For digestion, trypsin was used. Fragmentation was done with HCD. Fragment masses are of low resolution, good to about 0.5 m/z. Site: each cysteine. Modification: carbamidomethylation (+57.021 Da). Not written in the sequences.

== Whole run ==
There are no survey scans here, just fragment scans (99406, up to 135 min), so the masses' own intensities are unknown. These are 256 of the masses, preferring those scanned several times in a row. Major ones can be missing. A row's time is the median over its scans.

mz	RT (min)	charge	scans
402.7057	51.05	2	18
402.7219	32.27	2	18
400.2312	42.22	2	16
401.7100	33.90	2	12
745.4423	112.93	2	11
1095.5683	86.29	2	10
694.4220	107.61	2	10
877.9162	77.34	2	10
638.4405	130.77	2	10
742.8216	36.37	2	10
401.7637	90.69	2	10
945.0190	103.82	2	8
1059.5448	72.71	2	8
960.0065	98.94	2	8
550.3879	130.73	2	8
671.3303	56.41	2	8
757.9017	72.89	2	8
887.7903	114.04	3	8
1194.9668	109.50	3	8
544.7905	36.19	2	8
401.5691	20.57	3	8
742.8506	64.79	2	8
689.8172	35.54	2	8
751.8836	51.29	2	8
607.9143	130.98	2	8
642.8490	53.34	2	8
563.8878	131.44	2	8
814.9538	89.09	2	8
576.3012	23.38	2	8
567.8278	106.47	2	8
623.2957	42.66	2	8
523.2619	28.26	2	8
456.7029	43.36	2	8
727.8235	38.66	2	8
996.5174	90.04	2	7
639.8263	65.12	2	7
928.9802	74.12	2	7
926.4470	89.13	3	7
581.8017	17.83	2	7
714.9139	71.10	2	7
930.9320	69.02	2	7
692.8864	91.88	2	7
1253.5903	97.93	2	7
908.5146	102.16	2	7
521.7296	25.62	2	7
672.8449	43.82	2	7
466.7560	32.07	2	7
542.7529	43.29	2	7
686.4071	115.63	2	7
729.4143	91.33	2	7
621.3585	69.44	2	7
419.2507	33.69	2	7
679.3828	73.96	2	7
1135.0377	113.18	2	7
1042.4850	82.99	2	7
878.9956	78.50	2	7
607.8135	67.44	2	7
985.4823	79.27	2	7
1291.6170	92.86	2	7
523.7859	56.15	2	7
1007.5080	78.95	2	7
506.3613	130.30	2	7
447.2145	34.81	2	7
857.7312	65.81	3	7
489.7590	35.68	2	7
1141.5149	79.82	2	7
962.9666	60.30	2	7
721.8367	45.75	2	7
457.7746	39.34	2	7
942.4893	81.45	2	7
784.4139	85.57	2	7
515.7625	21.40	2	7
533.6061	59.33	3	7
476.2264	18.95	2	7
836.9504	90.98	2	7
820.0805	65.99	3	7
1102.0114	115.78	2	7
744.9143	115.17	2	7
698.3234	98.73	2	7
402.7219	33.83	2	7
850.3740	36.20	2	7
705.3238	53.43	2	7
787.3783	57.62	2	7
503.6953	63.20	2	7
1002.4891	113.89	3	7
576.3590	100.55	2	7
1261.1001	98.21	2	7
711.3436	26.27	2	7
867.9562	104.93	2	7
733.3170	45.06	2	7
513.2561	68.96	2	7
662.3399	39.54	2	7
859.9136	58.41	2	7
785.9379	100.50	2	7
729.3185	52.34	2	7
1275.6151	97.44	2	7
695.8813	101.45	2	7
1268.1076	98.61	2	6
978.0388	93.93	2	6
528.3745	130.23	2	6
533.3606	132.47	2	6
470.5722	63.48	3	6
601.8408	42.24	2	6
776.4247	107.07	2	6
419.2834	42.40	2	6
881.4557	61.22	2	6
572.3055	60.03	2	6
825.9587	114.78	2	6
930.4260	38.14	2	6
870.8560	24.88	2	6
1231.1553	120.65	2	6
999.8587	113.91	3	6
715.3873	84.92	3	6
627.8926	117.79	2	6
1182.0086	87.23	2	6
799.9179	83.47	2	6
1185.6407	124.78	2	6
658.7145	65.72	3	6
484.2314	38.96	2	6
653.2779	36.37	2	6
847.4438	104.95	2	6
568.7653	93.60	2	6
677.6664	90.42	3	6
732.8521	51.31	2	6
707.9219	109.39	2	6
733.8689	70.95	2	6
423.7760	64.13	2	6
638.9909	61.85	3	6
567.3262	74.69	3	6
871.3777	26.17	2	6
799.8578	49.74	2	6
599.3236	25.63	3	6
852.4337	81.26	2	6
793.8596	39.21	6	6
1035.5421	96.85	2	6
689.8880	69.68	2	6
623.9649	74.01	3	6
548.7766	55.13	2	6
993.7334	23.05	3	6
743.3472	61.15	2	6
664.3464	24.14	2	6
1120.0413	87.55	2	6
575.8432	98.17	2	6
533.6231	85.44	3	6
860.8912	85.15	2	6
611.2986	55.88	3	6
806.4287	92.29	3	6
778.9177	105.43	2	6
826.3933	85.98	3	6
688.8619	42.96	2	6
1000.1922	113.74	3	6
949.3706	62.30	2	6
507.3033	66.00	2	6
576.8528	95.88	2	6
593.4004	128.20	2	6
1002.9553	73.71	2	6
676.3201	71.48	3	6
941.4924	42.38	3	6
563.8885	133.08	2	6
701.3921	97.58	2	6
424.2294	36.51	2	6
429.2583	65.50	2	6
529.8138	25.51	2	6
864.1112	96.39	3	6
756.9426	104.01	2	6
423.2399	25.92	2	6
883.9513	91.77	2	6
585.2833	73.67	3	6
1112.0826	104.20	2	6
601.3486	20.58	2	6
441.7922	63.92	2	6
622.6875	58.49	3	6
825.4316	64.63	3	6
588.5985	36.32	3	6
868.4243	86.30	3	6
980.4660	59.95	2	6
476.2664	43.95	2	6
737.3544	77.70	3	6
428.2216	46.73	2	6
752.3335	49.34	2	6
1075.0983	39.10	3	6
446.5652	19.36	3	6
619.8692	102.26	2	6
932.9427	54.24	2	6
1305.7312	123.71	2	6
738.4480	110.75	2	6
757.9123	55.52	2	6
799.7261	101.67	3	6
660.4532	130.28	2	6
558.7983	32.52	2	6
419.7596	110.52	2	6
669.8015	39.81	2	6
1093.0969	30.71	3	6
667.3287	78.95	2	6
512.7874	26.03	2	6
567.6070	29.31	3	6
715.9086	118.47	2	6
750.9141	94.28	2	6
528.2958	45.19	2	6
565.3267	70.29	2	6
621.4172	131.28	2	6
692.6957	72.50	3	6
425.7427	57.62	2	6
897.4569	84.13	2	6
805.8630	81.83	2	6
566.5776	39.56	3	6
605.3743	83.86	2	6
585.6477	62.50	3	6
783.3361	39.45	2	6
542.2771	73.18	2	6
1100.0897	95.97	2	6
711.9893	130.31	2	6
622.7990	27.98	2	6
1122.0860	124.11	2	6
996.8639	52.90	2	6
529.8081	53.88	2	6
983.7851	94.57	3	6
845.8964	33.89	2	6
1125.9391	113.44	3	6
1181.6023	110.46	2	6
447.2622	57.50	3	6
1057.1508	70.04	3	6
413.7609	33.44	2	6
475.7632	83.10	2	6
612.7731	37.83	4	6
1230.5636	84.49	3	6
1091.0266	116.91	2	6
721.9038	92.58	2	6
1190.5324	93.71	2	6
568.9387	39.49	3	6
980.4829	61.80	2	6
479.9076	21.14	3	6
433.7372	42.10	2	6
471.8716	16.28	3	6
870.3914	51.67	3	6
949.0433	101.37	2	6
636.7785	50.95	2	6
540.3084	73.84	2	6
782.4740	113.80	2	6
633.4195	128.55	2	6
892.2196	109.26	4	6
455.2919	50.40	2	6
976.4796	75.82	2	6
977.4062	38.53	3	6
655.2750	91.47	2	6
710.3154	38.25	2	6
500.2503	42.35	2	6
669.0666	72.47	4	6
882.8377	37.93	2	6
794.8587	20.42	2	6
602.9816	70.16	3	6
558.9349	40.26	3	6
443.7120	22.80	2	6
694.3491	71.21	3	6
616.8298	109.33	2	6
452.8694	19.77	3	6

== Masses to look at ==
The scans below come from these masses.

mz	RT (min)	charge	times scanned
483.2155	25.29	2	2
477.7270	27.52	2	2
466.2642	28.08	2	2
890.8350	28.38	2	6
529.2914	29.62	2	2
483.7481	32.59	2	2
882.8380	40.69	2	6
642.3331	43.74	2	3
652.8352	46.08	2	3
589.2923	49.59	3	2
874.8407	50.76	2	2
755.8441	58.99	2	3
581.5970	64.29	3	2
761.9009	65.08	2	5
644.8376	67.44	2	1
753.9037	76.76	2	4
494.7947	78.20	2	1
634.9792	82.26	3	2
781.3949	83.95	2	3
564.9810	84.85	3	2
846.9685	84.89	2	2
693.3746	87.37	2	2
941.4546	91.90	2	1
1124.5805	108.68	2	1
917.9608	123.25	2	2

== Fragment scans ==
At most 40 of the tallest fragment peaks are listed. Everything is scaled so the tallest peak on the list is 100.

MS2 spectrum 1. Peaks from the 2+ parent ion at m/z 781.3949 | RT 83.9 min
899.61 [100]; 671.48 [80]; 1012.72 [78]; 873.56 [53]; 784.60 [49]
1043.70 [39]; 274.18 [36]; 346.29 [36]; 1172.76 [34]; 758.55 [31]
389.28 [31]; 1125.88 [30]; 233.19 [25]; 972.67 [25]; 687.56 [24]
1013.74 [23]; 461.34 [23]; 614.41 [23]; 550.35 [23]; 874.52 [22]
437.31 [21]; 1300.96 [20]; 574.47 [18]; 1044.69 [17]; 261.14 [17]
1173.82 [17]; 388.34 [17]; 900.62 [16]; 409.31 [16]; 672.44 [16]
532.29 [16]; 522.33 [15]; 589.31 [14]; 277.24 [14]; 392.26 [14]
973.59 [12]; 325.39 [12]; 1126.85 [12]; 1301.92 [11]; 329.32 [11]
Candidate: SADYLIDLGPEGGVR
Match confidence: 0.99
Annotated peaks: 274.18 = b3 | 388.34 = y4 | 409.31 = a4 | 437.31 = b4 | 522.33 = a5 | 532.29 = b5-H2O | 550.35 = b5 | 614.41 = y6 | 671.48 = y7 | 672.44 = y7 13C | 784.60 = y8 | 873.56 = b8-H2O | 874.52 = b8-H2O 13C | 899.61 = y9 | 900.62 = y9 13C | 1012.72 = y10 | 1013.74 = y10 13C | 1125.88 = y11 | 1126.85 = y11 13C

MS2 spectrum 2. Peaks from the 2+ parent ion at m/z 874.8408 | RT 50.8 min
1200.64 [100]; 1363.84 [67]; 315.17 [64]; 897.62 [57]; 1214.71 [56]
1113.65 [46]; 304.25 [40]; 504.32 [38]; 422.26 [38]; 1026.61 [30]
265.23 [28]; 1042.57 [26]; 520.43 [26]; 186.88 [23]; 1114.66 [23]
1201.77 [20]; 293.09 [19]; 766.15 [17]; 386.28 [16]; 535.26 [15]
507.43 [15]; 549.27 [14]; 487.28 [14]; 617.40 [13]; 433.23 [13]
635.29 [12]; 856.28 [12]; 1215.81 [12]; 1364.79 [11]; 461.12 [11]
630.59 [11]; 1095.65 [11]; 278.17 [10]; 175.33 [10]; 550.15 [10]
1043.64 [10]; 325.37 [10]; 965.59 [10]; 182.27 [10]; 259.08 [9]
Candidate: ADQAYSSEMMDTDER
Match confidence: 0.99
Annotated peaks: 175.33 = y1 | 304.25 = y2 | 315.17 = b3 | 386.28 = b4 | 520.43 = y4 | 549.27 = b5 | 617.40 = y5-H2O | 635.29 = y5 | 897.62 = y7 | 965.59 = b9-H2O | 1026.61 = y8 | 1095.65 = y9-H2O | 1113.65 = y9 | 1200.64 = y10 | 1201.77 = y10 13C | 1363.84 = y11 | 1364.79 = y11 13C

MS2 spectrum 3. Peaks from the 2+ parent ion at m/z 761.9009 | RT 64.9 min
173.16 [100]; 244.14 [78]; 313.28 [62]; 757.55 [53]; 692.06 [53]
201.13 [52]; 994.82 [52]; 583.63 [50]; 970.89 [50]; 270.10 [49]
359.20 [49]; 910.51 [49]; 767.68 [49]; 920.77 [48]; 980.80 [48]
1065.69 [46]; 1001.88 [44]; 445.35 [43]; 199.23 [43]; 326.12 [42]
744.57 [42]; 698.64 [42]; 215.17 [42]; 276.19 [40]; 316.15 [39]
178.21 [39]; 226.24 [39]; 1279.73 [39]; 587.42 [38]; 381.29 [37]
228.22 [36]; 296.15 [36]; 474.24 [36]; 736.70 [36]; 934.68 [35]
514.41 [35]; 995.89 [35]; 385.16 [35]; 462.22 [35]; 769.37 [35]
Candidate: LTNEAYPM(ox)LVVTR
Match confidence: 0.90
Annotated peaks: 215.17 = b2 | 276.19 = y2 | 474.24 = y4 | 587.42 = y5 | 994.82 = y8 | 995.89 = y8 13C | 1065.69 = y9

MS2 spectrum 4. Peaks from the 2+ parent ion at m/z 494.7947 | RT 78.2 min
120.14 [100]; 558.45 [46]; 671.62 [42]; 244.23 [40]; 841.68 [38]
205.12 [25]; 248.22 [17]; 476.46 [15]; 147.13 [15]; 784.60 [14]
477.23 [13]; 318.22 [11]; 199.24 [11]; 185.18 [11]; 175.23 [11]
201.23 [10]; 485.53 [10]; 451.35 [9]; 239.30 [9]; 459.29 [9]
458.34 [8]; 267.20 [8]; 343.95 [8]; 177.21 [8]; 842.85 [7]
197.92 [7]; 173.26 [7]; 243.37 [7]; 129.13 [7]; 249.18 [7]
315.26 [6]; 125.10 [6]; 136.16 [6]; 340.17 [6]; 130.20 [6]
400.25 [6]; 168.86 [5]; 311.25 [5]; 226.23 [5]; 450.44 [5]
Candidate: FGLLSNLPK
Match confidence: 0.99
Annotated peaks: 129.13 = y1-H2O | 147.13 = y1 | 177.21 = a2 | 205.12 = b2 | 226.23 = y2-H2O | 244.23 = y2 | 318.22 = b3 | 558.45 = y5 | 671.62 = y6 | 784.60 = y7 | 841.68 = y8 | 842.85 = y8 13C

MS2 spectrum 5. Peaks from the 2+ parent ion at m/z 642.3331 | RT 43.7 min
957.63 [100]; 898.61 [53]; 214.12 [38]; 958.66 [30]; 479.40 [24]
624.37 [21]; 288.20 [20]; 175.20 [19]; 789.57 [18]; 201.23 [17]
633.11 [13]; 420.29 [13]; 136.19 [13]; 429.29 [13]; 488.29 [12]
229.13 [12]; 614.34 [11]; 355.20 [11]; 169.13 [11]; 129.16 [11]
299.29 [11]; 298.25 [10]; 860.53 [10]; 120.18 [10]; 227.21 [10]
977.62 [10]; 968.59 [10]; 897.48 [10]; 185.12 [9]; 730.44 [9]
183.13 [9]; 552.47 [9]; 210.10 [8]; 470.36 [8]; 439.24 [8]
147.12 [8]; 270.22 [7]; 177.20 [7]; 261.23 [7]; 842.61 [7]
Candidate: GGVIPAATEPTDR
Match confidence: 0.99
Annotated peaks: 175.20 = y1 | 214.12 = b3 | 299.29 = a4 | 479.40 = y9^2 | 488.29 = y4 | 789.57 = y7 | 842.61 = y8-H2O | 860.53 = y8 | 957.63 = y9 | 958.66 = y9 13C

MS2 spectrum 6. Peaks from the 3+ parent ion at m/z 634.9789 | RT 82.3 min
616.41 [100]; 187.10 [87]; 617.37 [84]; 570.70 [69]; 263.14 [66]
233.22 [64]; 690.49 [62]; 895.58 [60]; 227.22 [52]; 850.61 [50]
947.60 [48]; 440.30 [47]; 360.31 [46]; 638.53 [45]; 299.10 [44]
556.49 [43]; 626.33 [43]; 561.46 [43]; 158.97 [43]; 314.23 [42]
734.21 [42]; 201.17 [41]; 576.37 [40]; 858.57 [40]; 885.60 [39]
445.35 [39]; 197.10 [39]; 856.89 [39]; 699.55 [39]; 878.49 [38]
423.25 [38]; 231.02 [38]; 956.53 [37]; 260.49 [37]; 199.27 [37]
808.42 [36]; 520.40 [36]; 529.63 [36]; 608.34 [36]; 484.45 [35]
Candidate: EADHVEGFAPELFTVNK
Match confidence: 0.99
Annotated peaks: 201.17 = b2 | 227.22 = b4^2 | 360.31 = y3 | 608.34 = y5 | 850.61 = y7 | 947.60 = y8 | 956.53 = b9

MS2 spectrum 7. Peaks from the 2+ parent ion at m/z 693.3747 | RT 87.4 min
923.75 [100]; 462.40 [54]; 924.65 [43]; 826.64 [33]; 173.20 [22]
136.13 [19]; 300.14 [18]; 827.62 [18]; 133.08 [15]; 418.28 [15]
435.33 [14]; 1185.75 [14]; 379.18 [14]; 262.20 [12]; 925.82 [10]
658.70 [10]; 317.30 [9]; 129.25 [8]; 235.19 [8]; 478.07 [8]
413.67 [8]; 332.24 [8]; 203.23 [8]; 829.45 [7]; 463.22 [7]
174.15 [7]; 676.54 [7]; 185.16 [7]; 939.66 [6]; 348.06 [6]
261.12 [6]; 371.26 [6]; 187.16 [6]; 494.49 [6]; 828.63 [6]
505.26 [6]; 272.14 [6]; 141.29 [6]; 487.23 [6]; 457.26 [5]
Candidate: ADLYPPALLDAAR
Match confidence: 0.99
Annotated peaks: 136.13 = Imm-Y | 187.16 = b2 | 272.14 = a3 | 300.14 = b3 | 317.30 = y3 | 413.67 = y8^2 | 435.33 = a4 | 462.40 = y9^2 | 658.70 = y6 | 826.64 = y8 | 827.62 = y8 13C | 923.75 = y9 | 924.65 = y9 13C

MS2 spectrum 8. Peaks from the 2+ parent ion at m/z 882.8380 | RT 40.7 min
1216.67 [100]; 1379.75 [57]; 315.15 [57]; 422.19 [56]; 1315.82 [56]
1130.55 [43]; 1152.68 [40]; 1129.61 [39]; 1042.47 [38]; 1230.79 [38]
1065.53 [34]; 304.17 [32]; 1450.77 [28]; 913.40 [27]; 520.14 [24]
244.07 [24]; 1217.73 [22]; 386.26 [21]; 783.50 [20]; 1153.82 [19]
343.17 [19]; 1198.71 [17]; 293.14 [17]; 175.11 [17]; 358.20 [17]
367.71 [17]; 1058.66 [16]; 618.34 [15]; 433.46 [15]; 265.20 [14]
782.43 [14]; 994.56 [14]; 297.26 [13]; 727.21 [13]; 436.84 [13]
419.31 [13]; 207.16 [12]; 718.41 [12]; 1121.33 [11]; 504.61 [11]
Compared with scan 2, this peptide measures about 15.99 Da heavier. Shared peaks include scan 2's b3, b4, y1, y2 and y4. Moved by the same mass: scan 2's y7 to 913.40, y8 to 1042.47, y9 to 1129.61, y10 to 1216.67, y11 to 1379.75.
Candidate: ADQAYSSEMM(ox)DTDER
Match confidence: 0.90
Next best: ADQAYSSEM(ox)MDTDER (prob. 0.10)
These differ only in where the modification sits.
Annotated peaks (first sequence): 175.11 = y1 | 297.26 = b3-H2O | 304.17 = y2 | 315.15 = b3 | 358.20 = a4 | 386.26 = b4 | 419.31 = y3 | 520.14 = y4 | 618.34 = b6-H2O or y5-NH3 | 782.43 = y6 | 913.40 = y7 | 1042.47 = y8 | 1129.61 = y9 | 1130.55 = b10 | 1216.67 = y10 | 1217.73 = y10 13C | 1379.75 = y11 | 1450.77 = y12

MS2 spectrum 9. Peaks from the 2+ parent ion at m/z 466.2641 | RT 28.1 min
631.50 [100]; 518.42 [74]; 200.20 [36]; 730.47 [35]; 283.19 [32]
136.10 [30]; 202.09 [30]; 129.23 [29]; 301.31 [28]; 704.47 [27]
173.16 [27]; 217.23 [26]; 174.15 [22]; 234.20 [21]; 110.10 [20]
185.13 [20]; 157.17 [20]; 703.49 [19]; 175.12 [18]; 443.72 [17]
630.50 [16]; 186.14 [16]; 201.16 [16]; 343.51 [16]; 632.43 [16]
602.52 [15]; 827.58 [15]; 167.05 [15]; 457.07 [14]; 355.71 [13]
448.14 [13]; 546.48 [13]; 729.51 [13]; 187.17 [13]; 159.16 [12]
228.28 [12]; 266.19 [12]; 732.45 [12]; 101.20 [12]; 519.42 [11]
Candidate: NSVIGAGVSK
Match confidence: 0.90
Annotated peaks: 129.23 = y1-H2O | 185.13 = b2-NH3 | 202.09 = b2 | 217.23 = y2-NH3 | 234.20 = y2 | 283.19 = b3-H2O | 301.31 = b3 | 518.42 = y6 | 519.42 = y6 13C | 631.50 = y7 | 632.43 = y7 13C | 730.47 = y8

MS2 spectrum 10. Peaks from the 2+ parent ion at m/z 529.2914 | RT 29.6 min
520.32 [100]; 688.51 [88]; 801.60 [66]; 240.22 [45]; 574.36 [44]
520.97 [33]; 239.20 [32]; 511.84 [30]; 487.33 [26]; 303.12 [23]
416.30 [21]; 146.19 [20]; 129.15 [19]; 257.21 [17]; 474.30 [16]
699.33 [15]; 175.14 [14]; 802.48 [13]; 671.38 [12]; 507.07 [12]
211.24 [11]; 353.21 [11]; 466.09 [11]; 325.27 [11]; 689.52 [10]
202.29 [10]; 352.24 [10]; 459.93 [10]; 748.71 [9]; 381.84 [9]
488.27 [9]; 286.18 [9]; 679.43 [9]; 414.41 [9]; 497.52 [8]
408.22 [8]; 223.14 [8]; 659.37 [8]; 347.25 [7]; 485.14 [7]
Candidate: QQINSALQR
Match confidence: 0.99
Annotated peaks: 175.14 = y1 | 239.20 = b2-H2O | 240.22 = b2-NH3 | 257.21 = b2 | 286.18 = y2-NH3 | 303.12 = y2 | 352.24 = b3-H2O | 353.21 = b3-NH3 | 416.30 = y3 | 487.33 = y4 | 488.27 = y4 13C | 520.32 = p-H2O^2 | 574.36 = y5 | 671.38 = y6-NH3 | 688.51 = y6 | 689.52 = y6 13C | 801.60 = y7 | 802.48 = y7 13C

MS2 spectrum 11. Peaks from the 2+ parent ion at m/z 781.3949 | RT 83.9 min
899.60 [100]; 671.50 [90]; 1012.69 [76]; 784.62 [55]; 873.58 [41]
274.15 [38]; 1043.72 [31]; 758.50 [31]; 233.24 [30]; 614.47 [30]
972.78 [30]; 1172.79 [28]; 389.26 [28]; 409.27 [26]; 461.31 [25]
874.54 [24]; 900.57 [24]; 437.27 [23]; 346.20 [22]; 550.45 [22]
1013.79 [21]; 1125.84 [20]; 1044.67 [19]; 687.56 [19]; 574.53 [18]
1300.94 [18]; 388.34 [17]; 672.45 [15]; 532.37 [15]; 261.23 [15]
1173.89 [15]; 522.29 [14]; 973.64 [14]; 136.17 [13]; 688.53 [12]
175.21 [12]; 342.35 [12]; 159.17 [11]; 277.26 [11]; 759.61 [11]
Same precursor as scan 1 and at about the same time. The peaks in common include that scan's b5, y4, y6, y7, y8, y9, y10 and y11.
Candidate: SADYLIDLGPEGGVR
Match confidence: 0.98
Annotated peaks: 136.17 = Imm-Y | 159.17 = b2 | 175.21 = y1 | 274.15 = b3 | 388.34 = y4 | 409.27 = a4 | 437.27 = b4 | 522.29 = a5 | 532.37 = b5-H2O | 550.45 = b5 | 614.47 = y6 | 671.50 = y7 | 672.45 = y7 13C | 784.62 = y8 | 873.58 = b8-H2O | 874.54 = b8-H2O 13C | 899.60 = y9 | 900.57 = y9 13C | 1012.69 = y10 | 1013.79 = y10 13C | 1125.84 = y11

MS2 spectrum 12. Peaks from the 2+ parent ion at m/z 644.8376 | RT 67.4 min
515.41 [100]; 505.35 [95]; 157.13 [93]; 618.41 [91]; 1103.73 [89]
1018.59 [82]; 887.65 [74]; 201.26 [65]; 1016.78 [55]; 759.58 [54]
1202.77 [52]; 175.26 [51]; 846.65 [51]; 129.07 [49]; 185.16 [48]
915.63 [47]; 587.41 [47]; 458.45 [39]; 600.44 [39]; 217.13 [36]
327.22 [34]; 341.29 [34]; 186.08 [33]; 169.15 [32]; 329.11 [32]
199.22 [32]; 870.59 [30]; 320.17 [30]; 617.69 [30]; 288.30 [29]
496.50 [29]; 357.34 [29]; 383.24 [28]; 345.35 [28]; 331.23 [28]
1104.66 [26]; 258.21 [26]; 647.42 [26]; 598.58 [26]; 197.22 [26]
Candidate: GQSEQLMGAVLR
Match confidence: 0.99
Annotated peaks: 157.13 = y1-H2O | 169.15 = b2-NH3 | 175.26 = y1 | 288.30 = y2 | 458.45 = y4 | 515.41 = y5 | 759.58 = y7 | 887.65 = y8 | 1016.78 = y9 | 1103.73 = y10 | 1104.66 = y10 13C

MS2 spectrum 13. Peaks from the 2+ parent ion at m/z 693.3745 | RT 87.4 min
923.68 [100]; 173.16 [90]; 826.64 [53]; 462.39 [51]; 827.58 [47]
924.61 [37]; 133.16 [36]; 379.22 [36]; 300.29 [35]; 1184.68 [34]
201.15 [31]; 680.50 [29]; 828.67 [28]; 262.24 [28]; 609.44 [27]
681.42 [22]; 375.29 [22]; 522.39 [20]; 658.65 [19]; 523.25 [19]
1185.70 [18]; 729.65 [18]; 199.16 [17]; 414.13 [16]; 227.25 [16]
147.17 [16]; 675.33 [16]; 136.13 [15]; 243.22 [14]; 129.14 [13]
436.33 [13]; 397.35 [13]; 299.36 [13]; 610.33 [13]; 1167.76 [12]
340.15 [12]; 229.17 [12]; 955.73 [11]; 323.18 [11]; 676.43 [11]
Same precursor as scan 7 and at about the same time. Shared peaks include scan 7's b3, y6, y8, y8^2, y9 and y9^2.
Candidate: ADLYPPALLDAAR
Match confidence: 0.90
Annotated peaks: 136.13 = Imm-Y | 229.17 = y2-NH3 | 299.36 = y3-H2O | 300.29 = b3 | 414.13 = y8^2 | 462.39 = y9^2 | 658.65 = y6 | 729.65 = y7 | 826.64 = y8 | 923.68 = y9 | 924.61 = y9 13C

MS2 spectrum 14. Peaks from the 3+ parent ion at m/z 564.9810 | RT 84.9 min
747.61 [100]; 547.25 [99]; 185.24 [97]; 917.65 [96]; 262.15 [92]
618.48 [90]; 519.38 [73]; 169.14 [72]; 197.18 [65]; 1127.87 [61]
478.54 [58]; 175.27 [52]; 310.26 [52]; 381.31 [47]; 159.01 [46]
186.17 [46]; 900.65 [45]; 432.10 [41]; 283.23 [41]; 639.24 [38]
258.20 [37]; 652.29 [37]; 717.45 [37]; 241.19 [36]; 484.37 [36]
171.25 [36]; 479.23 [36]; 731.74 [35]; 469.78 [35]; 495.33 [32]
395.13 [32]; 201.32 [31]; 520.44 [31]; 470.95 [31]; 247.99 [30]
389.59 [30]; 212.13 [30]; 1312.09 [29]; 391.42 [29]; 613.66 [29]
Candidate: ANPVLAPLGLEVQESR
Match confidence: 0.99
Annotated peaks: 175.27 = y1 | 262.15 = y2 | 283.23 = b3 | 391.42 = y3 | 495.33 = b5 | 519.38 = y4 | 520.44 = y4 13C | 618.48 = y5 | 652.29 = b13^2 | 747.61 = y6 | 917.65 = y8 | 1127.87 = y10 | 1312.09 = y12

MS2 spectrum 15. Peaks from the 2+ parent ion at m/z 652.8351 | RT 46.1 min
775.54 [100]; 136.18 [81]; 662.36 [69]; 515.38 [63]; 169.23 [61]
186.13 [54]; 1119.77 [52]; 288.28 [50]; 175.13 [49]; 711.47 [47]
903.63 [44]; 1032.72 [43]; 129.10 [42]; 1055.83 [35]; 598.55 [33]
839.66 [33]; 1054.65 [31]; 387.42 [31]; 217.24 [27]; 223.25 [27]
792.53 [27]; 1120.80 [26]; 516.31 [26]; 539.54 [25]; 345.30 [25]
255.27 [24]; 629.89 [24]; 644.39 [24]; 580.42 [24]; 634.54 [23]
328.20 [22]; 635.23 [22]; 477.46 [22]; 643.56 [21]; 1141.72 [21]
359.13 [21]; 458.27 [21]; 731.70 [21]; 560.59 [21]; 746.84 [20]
Compared with scan 12, the neutral mass is about 16.00 Da heavier. Recurring here: that scan's y1, y2, y4 and y5. Shifted by that mass: scan 12's y7 to 775.54, y8 to 903.63, y9 to 1032.72, y10 to 1119.77.
Candidate: GQSEQLM(ox)GAVLR
Match confidence: 0.99
Annotated peaks: 169.23 = b2-NH3 | 175.13 = y1 | 186.13 = b2 | 255.27 = b3-H2O | 288.28 = y2 | 387.42 = y3 | 458.27 = y4 | 515.38 = y5 | 516.31 = y5 13C | 560.59 = y10^2 | 662.36 = y6 | 775.54 = y7 | 903.63 = y8 | 1032.72 = y9 | 1119.77 = y10 | 1120.80 = y10 13C

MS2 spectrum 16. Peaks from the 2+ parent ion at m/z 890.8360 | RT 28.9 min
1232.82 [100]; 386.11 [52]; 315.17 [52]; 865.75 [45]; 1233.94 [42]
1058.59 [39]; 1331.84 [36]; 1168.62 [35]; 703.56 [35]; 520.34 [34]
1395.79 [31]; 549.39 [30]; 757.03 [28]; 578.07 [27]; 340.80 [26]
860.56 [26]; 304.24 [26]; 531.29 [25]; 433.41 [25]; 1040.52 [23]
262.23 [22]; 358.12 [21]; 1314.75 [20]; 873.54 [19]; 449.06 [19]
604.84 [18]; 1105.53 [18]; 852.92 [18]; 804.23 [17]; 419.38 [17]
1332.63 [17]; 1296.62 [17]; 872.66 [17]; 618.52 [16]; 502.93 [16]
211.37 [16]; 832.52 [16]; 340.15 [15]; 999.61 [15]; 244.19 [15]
Against scan 8, this peptide measures about 16.00 Da heavier. Recurring here: that scan's b3, b4, y2, y3 and y4. Moved by the same mass: scan 8's y8 to 1058.59, y10 to 1232.82, y11 to 1395.79.
Candidate: ADQAYSSEM(ox)M(ox)DTDER
Match confidence: 0.99
Annotated peaks: 304.24 = y2 | 315.17 = b3 | 358.12 = a4 | 386.11 = b4 | 419.38 = y3 | 520.34 = y4 | 531.29 = b5-H2O | 549.39 = b5 | 618.52 = b6-H2O or y5-NH3 | 999.61 = b9 | 1040.52 = y8-H2O | 1058.59 = y8 | 1232.82 = y10 | 1233.94 = y10 13C | 1395.79 = y11

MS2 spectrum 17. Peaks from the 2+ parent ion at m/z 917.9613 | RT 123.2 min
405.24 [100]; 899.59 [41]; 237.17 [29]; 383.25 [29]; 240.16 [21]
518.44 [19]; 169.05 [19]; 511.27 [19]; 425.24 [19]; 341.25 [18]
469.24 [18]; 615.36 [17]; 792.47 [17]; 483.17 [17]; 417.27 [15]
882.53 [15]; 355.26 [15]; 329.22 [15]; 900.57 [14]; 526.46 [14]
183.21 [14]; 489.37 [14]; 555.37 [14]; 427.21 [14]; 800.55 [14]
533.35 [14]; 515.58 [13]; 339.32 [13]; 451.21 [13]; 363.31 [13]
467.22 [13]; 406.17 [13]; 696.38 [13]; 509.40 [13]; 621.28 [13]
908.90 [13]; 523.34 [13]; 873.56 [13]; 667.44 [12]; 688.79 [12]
Candidate: AFEDTLDLIGIEIPAAM(ox)
Match confidence: 0.90
Annotated peaks: 237.17 = y2 | 405.24 = y4 | 406.17 = y4 13C | 518.44 = y5 | 792.47 = b7 | 908.90 = p-H2O^2

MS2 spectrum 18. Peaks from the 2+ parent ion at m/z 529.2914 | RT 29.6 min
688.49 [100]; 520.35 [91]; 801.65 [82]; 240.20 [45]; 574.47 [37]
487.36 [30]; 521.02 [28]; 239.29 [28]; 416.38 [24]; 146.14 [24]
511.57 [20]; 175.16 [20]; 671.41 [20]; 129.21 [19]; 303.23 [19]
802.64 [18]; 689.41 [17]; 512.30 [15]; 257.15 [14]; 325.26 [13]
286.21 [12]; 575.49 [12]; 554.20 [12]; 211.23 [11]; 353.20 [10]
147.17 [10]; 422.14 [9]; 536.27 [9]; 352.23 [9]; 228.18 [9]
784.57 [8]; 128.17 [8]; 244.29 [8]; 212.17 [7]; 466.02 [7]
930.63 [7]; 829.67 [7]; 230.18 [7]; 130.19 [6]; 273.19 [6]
Same precursor as scan 10 and at about the same time. The peaks in common include that scan's b2, y1, y2, y3, y4, y5, y6 and y7.
Candidate: QQINSALQR
Match confidence: 0.99
Annotated peaks: 175.16 = y1 | 239.29 = b2-H2O | 240.20 = b2-NH3 | 244.29 = y4^2 | 257.15 = b2 | 286.21 = y2-NH3 | 303.23 = y2 | 352.23 = b3-H2O | 353.20 = b3-NH3 | 416.38 = y3 | 487.36 = y4 | 520.35 = p-H2O^2 | 574.47 = y5 | 575.49 = y5 13C | 671.41 = y6-NH3 | 688.49 = y6 | 689.41 = y6 13C | 784.57 = y7-NH3 | 801.65 = y7 | 802.64 = y7 13C

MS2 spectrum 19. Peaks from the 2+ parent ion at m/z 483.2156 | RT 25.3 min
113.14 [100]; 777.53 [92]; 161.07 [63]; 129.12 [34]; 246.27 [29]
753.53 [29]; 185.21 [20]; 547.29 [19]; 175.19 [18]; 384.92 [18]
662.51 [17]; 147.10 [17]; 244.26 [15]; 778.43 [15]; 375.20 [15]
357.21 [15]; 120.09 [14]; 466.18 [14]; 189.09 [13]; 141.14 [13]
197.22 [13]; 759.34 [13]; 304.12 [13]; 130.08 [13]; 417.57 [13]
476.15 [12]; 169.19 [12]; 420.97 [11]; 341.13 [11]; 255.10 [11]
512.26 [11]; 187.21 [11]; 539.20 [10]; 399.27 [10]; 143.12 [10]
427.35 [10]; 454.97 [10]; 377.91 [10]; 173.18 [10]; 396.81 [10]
Candidate: GMDDATEVK
Match confidence: 0.99
Annotated peaks: 129.12 = y1-H2O | 147.10 = y1 | 161.07 = a2 | 189.09 = b2 | 246.27 = y2 | 304.12 = b3 | 357.21 = y3-H2O | 375.20 = y3 | 454.97 = y8^2 | 476.15 = y4 | 547.29 = y5 | 759.34 = y7-H2O | 777.53 = y7 | 778.43 = y7 13C

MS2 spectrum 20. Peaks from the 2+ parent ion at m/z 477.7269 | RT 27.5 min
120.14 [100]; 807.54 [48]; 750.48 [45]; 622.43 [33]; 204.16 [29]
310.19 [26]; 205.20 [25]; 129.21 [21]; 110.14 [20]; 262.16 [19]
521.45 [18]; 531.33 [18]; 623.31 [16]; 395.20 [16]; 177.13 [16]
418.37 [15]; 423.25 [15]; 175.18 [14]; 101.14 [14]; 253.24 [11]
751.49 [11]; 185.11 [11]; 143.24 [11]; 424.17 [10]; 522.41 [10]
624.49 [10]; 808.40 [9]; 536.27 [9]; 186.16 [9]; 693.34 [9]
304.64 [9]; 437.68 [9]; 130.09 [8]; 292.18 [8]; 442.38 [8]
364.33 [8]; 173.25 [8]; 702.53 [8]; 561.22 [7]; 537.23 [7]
Candidate: FGGATSQMR
Match confidence: 0.99
Annotated peaks: 175.18 = y1 | 177.13 = a2 | 205.20 = b2 | 262.16 = b3 | 521.45 = y4 or b6 | 622.43 = y5 | 623.31 = y5 13C | 693.34 = y6 | 750.48 = y7 | 751.49 = y7 13C | 807.54 = y8 | 808.40 = y8 13C

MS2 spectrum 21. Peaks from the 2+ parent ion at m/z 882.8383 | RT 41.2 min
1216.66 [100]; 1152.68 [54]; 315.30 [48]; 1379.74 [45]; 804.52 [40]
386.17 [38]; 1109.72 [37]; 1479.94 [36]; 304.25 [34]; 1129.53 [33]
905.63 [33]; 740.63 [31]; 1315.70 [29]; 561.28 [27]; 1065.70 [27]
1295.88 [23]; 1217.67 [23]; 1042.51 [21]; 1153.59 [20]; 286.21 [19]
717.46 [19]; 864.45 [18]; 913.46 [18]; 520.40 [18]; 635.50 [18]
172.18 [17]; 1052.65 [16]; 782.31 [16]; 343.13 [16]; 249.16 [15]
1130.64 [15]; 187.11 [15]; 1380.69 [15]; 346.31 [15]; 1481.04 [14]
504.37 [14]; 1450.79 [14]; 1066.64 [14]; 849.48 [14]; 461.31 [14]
The same precursor as scan 8. Recurring here: that scan's y4, y6, y7, y8, y9, y10, y11 and y12.
Candidate: ADQAYSSEMM(ox)DTDER
Match confidence: 0.90
Next best: ADQAYSSEM(ox)MDTDER (prob. 0.05)
These differ only in where the modification sits.
Annotated peaks (first sequence): 187.11 = b2 | 286.21 = y2-H2O | 304.25 = y2 | 315.30 = b3 | 386.17 = b4 | 520.40 = y4 | 635.50 = y5 | 782.31 = y6 | 913.46 = y7 | 1042.51 = y8 | 1129.53 = y9 | 1216.66 = y10 | 1217.67 = y10 13C | 1379.74 = y11 | 1380.69 = y11 13C | 1450.79 = y12

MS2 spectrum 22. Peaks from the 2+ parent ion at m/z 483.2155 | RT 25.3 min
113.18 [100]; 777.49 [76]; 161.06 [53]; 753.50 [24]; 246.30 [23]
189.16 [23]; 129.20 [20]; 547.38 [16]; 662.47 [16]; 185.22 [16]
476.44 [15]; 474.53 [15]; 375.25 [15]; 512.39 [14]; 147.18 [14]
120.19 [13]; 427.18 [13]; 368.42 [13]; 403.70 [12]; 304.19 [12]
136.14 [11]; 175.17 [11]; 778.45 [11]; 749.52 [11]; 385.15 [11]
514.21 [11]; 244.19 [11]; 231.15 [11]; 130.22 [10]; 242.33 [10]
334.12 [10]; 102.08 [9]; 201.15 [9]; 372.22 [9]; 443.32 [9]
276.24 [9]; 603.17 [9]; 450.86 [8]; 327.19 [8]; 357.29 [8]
Same precursor as scan 19 and at about the same time. The peaks in common include that scan's b2, b3, y1, y2, y3, y4, y5 and y7.
Candidate: GMDDATEVK
Match confidence: 0.99
Annotated peaks: 129.20 = y1-H2O | 147.18 = y1 | 161.06 = a2 | 189.16 = b2 | 246.30 = y2 | 276.24 = a3 | 304.19 = b3 | 357.29 = y3-H2O | 375.25 = y3 | 474.53 = p-H2O^2 | 476.44 = y4 | 547.38 = y5 | 662.47 = y6 | 777.49 = y7 | 778.45 = y7 13C

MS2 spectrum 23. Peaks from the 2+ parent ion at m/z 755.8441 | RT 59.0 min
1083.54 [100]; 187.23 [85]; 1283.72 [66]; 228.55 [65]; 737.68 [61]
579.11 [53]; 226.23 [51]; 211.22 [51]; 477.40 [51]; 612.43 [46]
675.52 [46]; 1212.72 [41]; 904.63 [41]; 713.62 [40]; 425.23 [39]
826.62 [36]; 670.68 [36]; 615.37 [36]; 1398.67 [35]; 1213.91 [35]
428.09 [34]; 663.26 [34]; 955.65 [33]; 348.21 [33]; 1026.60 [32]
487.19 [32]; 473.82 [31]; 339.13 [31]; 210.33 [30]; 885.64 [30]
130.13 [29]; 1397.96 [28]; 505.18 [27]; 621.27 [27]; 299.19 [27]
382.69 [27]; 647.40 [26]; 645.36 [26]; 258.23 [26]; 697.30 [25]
Candidate: INAEGAEYWESGGK
Match confidence: 0.99
Annotated peaks: 130.13 = y1-NH3 | 210.33 = b2-H2O | 211.22 = b2-NH3 | 299.19 = b3 | 348.21 = y4 | 477.40 = y5 | 505.18 = y9-H2O^2 | 645.36 = y6-H2O | 663.26 = y6 | 826.62 = y7 | 955.65 = y8 | 1026.60 = y9 | 1083.54 = y10 | 1212.72 = y11 | 1213.91 = y11 13C | 1283.72 = y12 | 1397.96 = y13

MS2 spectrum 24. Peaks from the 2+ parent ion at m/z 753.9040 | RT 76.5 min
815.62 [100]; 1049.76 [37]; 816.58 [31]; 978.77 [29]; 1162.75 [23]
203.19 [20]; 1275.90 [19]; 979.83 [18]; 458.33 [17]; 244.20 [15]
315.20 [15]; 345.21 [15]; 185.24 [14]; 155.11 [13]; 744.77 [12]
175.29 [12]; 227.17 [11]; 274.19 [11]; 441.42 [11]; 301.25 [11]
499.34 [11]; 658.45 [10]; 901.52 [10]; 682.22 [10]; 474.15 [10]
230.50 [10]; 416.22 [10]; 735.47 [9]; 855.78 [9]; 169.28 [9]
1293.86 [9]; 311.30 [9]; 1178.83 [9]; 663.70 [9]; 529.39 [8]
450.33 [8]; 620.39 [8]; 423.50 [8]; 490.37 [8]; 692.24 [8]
Candidate: LTNEAYPMLVVTR
Match confidence: 0.99
Annotated peaks: 175.29 = y1 | 301.25 = a3 | 311.30 = b3-H2O | 441.42 = b4-NH3 | 458.33 = b4 | 529.39 = b5 | 815.62 = y7 | 816.58 = y7 13C | 978.77 = y8 | 979.83 = y8 13C | 1049.76 = y9 | 1178.83 = y10

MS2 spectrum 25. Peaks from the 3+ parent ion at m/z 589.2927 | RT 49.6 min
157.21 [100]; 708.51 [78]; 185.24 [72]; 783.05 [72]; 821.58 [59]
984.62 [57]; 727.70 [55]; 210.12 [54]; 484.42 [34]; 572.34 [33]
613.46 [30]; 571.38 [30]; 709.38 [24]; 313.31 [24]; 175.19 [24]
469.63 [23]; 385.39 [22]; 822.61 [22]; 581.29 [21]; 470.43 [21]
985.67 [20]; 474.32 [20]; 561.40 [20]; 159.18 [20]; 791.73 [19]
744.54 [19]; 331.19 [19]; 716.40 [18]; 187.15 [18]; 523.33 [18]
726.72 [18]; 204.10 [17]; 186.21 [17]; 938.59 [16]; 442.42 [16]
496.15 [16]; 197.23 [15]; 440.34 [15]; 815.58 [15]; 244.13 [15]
Candidate: ALQSGTSHYLGQNFSR
Match confidence: 0.99
Annotated peaks: 157.21 = a2 or y1-H2O | 175.19 = y1 | 185.24 = b2 | 313.31 = b3 | 440.34 = b5-NH3 | 523.33 = y4 | 561.40 = y9^2 | 613.46 = b12-H2O^2 | 708.51 = y6 | 709.38 = y6 13C | 727.70 = y13^2 | 791.73 = y14^2 | 821.58 = y7 | 822.61 = y7 13C | 984.62 = y8 | 985.67 = y8 13C

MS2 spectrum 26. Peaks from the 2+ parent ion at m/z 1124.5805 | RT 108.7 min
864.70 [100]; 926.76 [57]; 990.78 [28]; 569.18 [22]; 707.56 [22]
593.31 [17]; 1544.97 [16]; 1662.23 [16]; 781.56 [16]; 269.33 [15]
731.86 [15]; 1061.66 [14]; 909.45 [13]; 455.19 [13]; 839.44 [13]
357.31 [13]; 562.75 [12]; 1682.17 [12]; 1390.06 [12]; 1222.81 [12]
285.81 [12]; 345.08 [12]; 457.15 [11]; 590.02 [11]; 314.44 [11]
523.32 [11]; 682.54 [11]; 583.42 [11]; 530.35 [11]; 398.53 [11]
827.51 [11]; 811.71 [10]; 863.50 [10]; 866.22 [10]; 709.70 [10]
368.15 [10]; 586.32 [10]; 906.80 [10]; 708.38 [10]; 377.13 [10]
Candidate: TAIANDPSSEVTAGLINTFVAR at M+1
Match confidence: 0.80
Next best: TAIAN(deam)DPSSEVTAGLINTFVAR (prob. 0.10)
Deamidation and a 13C precursor both add about 1 Da.
Annotated peaks (first sequence): 345.08 = y3 | 357.31 = b4 | 569.18 = b6-NH3 | 586.32 = b6 | 593.31 = y5 | 707.56 = y6 | 708.38 = y6 13C | 839.44 = b9-H2O | 990.78 = y9 | 1061.66 = y10

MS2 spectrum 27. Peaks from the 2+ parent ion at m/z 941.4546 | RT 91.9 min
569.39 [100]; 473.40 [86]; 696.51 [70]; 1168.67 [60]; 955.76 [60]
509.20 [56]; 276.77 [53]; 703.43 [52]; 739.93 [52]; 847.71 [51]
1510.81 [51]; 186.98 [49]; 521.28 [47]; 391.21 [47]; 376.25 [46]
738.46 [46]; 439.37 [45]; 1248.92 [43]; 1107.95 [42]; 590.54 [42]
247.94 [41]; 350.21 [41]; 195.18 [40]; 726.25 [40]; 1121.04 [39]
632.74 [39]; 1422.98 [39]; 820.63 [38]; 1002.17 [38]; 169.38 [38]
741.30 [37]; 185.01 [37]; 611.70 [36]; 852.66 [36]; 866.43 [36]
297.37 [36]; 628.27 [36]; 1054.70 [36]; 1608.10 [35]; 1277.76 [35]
Candidate: no peptide assigned

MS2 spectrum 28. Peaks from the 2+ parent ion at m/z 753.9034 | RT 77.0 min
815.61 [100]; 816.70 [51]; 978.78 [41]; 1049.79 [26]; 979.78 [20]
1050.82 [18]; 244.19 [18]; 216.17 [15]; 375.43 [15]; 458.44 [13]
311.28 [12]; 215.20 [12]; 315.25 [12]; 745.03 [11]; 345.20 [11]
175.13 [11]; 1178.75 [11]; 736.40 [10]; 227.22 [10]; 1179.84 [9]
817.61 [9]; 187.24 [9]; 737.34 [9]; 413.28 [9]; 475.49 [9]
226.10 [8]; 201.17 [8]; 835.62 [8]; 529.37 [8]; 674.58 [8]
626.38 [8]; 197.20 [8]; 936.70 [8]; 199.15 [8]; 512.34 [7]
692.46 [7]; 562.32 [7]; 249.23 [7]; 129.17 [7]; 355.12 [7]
Same precursor as scan 24. Shared peaks include that scan's b4, b5, y1, y7, y8, y9 and y10.
Candidate: LTNEAYPMLVVTR
Match confidence: 0.99
Annotated peaks: 175.13 = y1 | 187.24 = a2 | 197.20 = b2-H2O | 215.20 = b2 | 311.28 = b3-H2O | 375.43 = y3 | 458.44 = b4 | 512.34 = b5-NH3 | 529.37 = b5 | 674.58 = b6-H2O | 692.46 = b6 | 745.03 = p-H2O^2 | 815.61 = y7 | 816.70 = y7 13C | 978.78 = y8 | 979.78 = y8 13C | 1049.79 = y9 | 1050.82 = y9 13C | 1178.75 = y10 | 1179.84 = y10 13C

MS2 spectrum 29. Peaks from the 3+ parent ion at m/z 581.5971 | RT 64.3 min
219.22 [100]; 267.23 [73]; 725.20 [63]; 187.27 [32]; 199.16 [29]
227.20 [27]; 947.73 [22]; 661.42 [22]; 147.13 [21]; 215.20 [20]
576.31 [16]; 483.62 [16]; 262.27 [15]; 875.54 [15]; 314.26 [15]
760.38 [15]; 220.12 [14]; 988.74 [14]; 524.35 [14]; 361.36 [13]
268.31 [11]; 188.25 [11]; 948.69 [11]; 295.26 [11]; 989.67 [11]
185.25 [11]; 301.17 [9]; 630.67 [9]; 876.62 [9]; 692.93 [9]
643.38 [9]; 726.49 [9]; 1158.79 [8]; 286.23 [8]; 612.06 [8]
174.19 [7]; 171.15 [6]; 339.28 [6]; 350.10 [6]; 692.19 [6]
Candidate: YMPESM(ox)DIVHYVDK
Match confidence: 0.99
Annotated peaks: 147.13 = y1 | 262.27 = y2 | 267.23 = a2 | 295.26 = b2 | 361.36 = y3 | 483.62 = b8-H2O^2 or y12^3 | 524.35 = y4 | 612.06 = y10^2 | 643.38 = y5-H2O | 661.42 = y5 | 692.19 = b11^2 | 725.20 = y12^2 | 760.38 = y6 | 988.74 = y8 | 989.67 = y8 13C

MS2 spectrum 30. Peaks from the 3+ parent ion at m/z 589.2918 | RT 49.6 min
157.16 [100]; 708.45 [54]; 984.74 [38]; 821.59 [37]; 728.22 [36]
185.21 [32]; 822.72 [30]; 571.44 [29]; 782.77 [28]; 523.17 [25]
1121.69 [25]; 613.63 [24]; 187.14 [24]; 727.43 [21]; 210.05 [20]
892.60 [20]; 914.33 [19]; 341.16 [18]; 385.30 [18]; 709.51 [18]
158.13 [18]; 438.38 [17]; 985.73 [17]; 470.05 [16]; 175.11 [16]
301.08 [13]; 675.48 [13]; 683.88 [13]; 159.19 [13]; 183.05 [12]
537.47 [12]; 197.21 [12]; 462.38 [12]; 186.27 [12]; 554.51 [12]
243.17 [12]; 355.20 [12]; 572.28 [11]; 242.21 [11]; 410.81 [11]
Same precursor as scan 25 and at about the same time. Shared peaks include that scan's b2, y1, y4, y6, y7, y8 and y13^2.
Candidate: ALQSGTSHYLGQNFSR
Match confidence: 0.99
Annotated peaks: 157.16 = a2 or y1-H2O | 175.11 = y1 | 185.21 = b2 | 523.17 = y4 | 613.63 = b12-H2O^2 | 683.88 = y12^2 | 708.45 = y6 | 709.51 = y6 13C | 727.43 = y13^2 | 821.59 = y7 | 984.74 = y8 | 985.73 = y8 13C | 1121.69 = y9

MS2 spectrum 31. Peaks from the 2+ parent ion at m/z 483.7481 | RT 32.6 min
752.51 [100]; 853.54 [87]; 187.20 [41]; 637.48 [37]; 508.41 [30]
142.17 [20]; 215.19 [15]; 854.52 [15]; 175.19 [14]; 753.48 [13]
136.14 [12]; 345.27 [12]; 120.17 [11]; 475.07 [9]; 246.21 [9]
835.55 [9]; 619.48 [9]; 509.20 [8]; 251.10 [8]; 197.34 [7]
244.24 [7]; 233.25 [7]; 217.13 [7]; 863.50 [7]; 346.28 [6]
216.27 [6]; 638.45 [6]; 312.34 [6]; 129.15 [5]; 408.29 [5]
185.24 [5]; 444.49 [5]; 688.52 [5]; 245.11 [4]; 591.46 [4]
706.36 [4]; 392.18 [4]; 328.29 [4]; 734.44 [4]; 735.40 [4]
Candidate: ITDEYVAR
Match confidence: 0.99
Annotated peaks: 136.14 = Imm-Y | 175.19 = y1 | 187.20 = a2 | 197.34 = b2-H2O | 215.19 = b2 | 246.21 = y2 | 312.34 = b3-H2O | 328.29 = y3-NH3 | 345.27 = y3 | 475.07 = p-H2O^2 | 508.41 = y4 | 619.48 = y5-H2O | 637.48 = y5 | 638.45 = y5 13C | 734.44 = y6-H2O | 752.51 = y6 | 753.48 = y6 13C | 835.55 = y7-H2O | 853.54 = y7 | 854.52 = y7 13C

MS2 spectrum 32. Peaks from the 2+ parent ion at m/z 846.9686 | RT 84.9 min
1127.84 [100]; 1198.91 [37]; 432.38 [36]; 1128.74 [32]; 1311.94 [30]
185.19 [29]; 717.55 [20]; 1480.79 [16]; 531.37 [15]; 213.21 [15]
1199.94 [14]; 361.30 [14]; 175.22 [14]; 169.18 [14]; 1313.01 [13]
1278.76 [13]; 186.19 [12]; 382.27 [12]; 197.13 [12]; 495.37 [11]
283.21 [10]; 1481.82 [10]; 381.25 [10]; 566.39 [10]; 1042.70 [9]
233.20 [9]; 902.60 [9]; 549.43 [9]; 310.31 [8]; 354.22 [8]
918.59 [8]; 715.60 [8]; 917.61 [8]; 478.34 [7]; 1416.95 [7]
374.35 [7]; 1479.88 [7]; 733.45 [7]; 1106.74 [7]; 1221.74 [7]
Same neutral mass as scan 14, at another charge and at about the same time. Recurring here: scan 14's b3, b5, y1, y8, y10 and y12.
Candidate: ANPVLAPLGLEVQESR
Match confidence: 0.90
Annotated peaks: 169.18 = b2-NH3 | 175.22 = y1 | 186.19 = b2 | 283.21 = b3 | 354.22 = a4 | 374.35 = y3-NH3 | 382.27 = b4 | 478.34 = b5-NH3 | 495.37 = b5 | 549.43 = b6-NH3 | 566.39 = b6 | 917.61 = y8 | 918.59 = a10 | 1127.84 = y10 | 1128.74 = y10 13C | 1198.91 = y11 | 1199.94 = y11 13C | 1311.94 = y12 | 1313.01 = y12 13C

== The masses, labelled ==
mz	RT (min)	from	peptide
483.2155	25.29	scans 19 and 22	GMDDATEVK
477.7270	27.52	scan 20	FGGATSQMR
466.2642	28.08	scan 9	NSVIGAGVSK
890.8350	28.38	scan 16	ADQAYSSEM(ox)M(ox)DTDER
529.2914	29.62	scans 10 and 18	QQINSALQR
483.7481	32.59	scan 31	ITDEYVAR
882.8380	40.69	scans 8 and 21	ADQAYSSEMM(ox)DTDER (site uncertain)
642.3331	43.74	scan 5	GGVIPAATEPTDR
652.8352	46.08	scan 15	GQSEQLM(ox)GAVLR
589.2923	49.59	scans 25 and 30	ALQSGTSHYLGQNFSR
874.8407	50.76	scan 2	ADQAYSSEMMDTDER
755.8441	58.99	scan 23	INAEGAEYWESGGK
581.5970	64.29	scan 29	YMPESM(ox)DIVHYVDK
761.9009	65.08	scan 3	LTNEAYPM(ox)LVVTR
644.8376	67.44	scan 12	GQSEQLMGAVLR
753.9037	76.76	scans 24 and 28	LTNEAYPMLVVTR
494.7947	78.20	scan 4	FGLLSNLPK
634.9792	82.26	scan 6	EADHVEGFAPELFTVNK
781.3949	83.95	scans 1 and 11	SADYLIDLGPEGGVR
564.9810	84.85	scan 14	ANPVLAPLGLEVQESR
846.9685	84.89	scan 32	ANPVLAPLGLEVQESR
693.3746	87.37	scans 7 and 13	ADLYPPALLDAAR
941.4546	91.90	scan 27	unlabelled
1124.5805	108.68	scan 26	TAIANDPSSEVTAGLINTFVAR at M+1 (uncertain)
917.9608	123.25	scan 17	AFEDTLDLIGIEIPAAM(ox)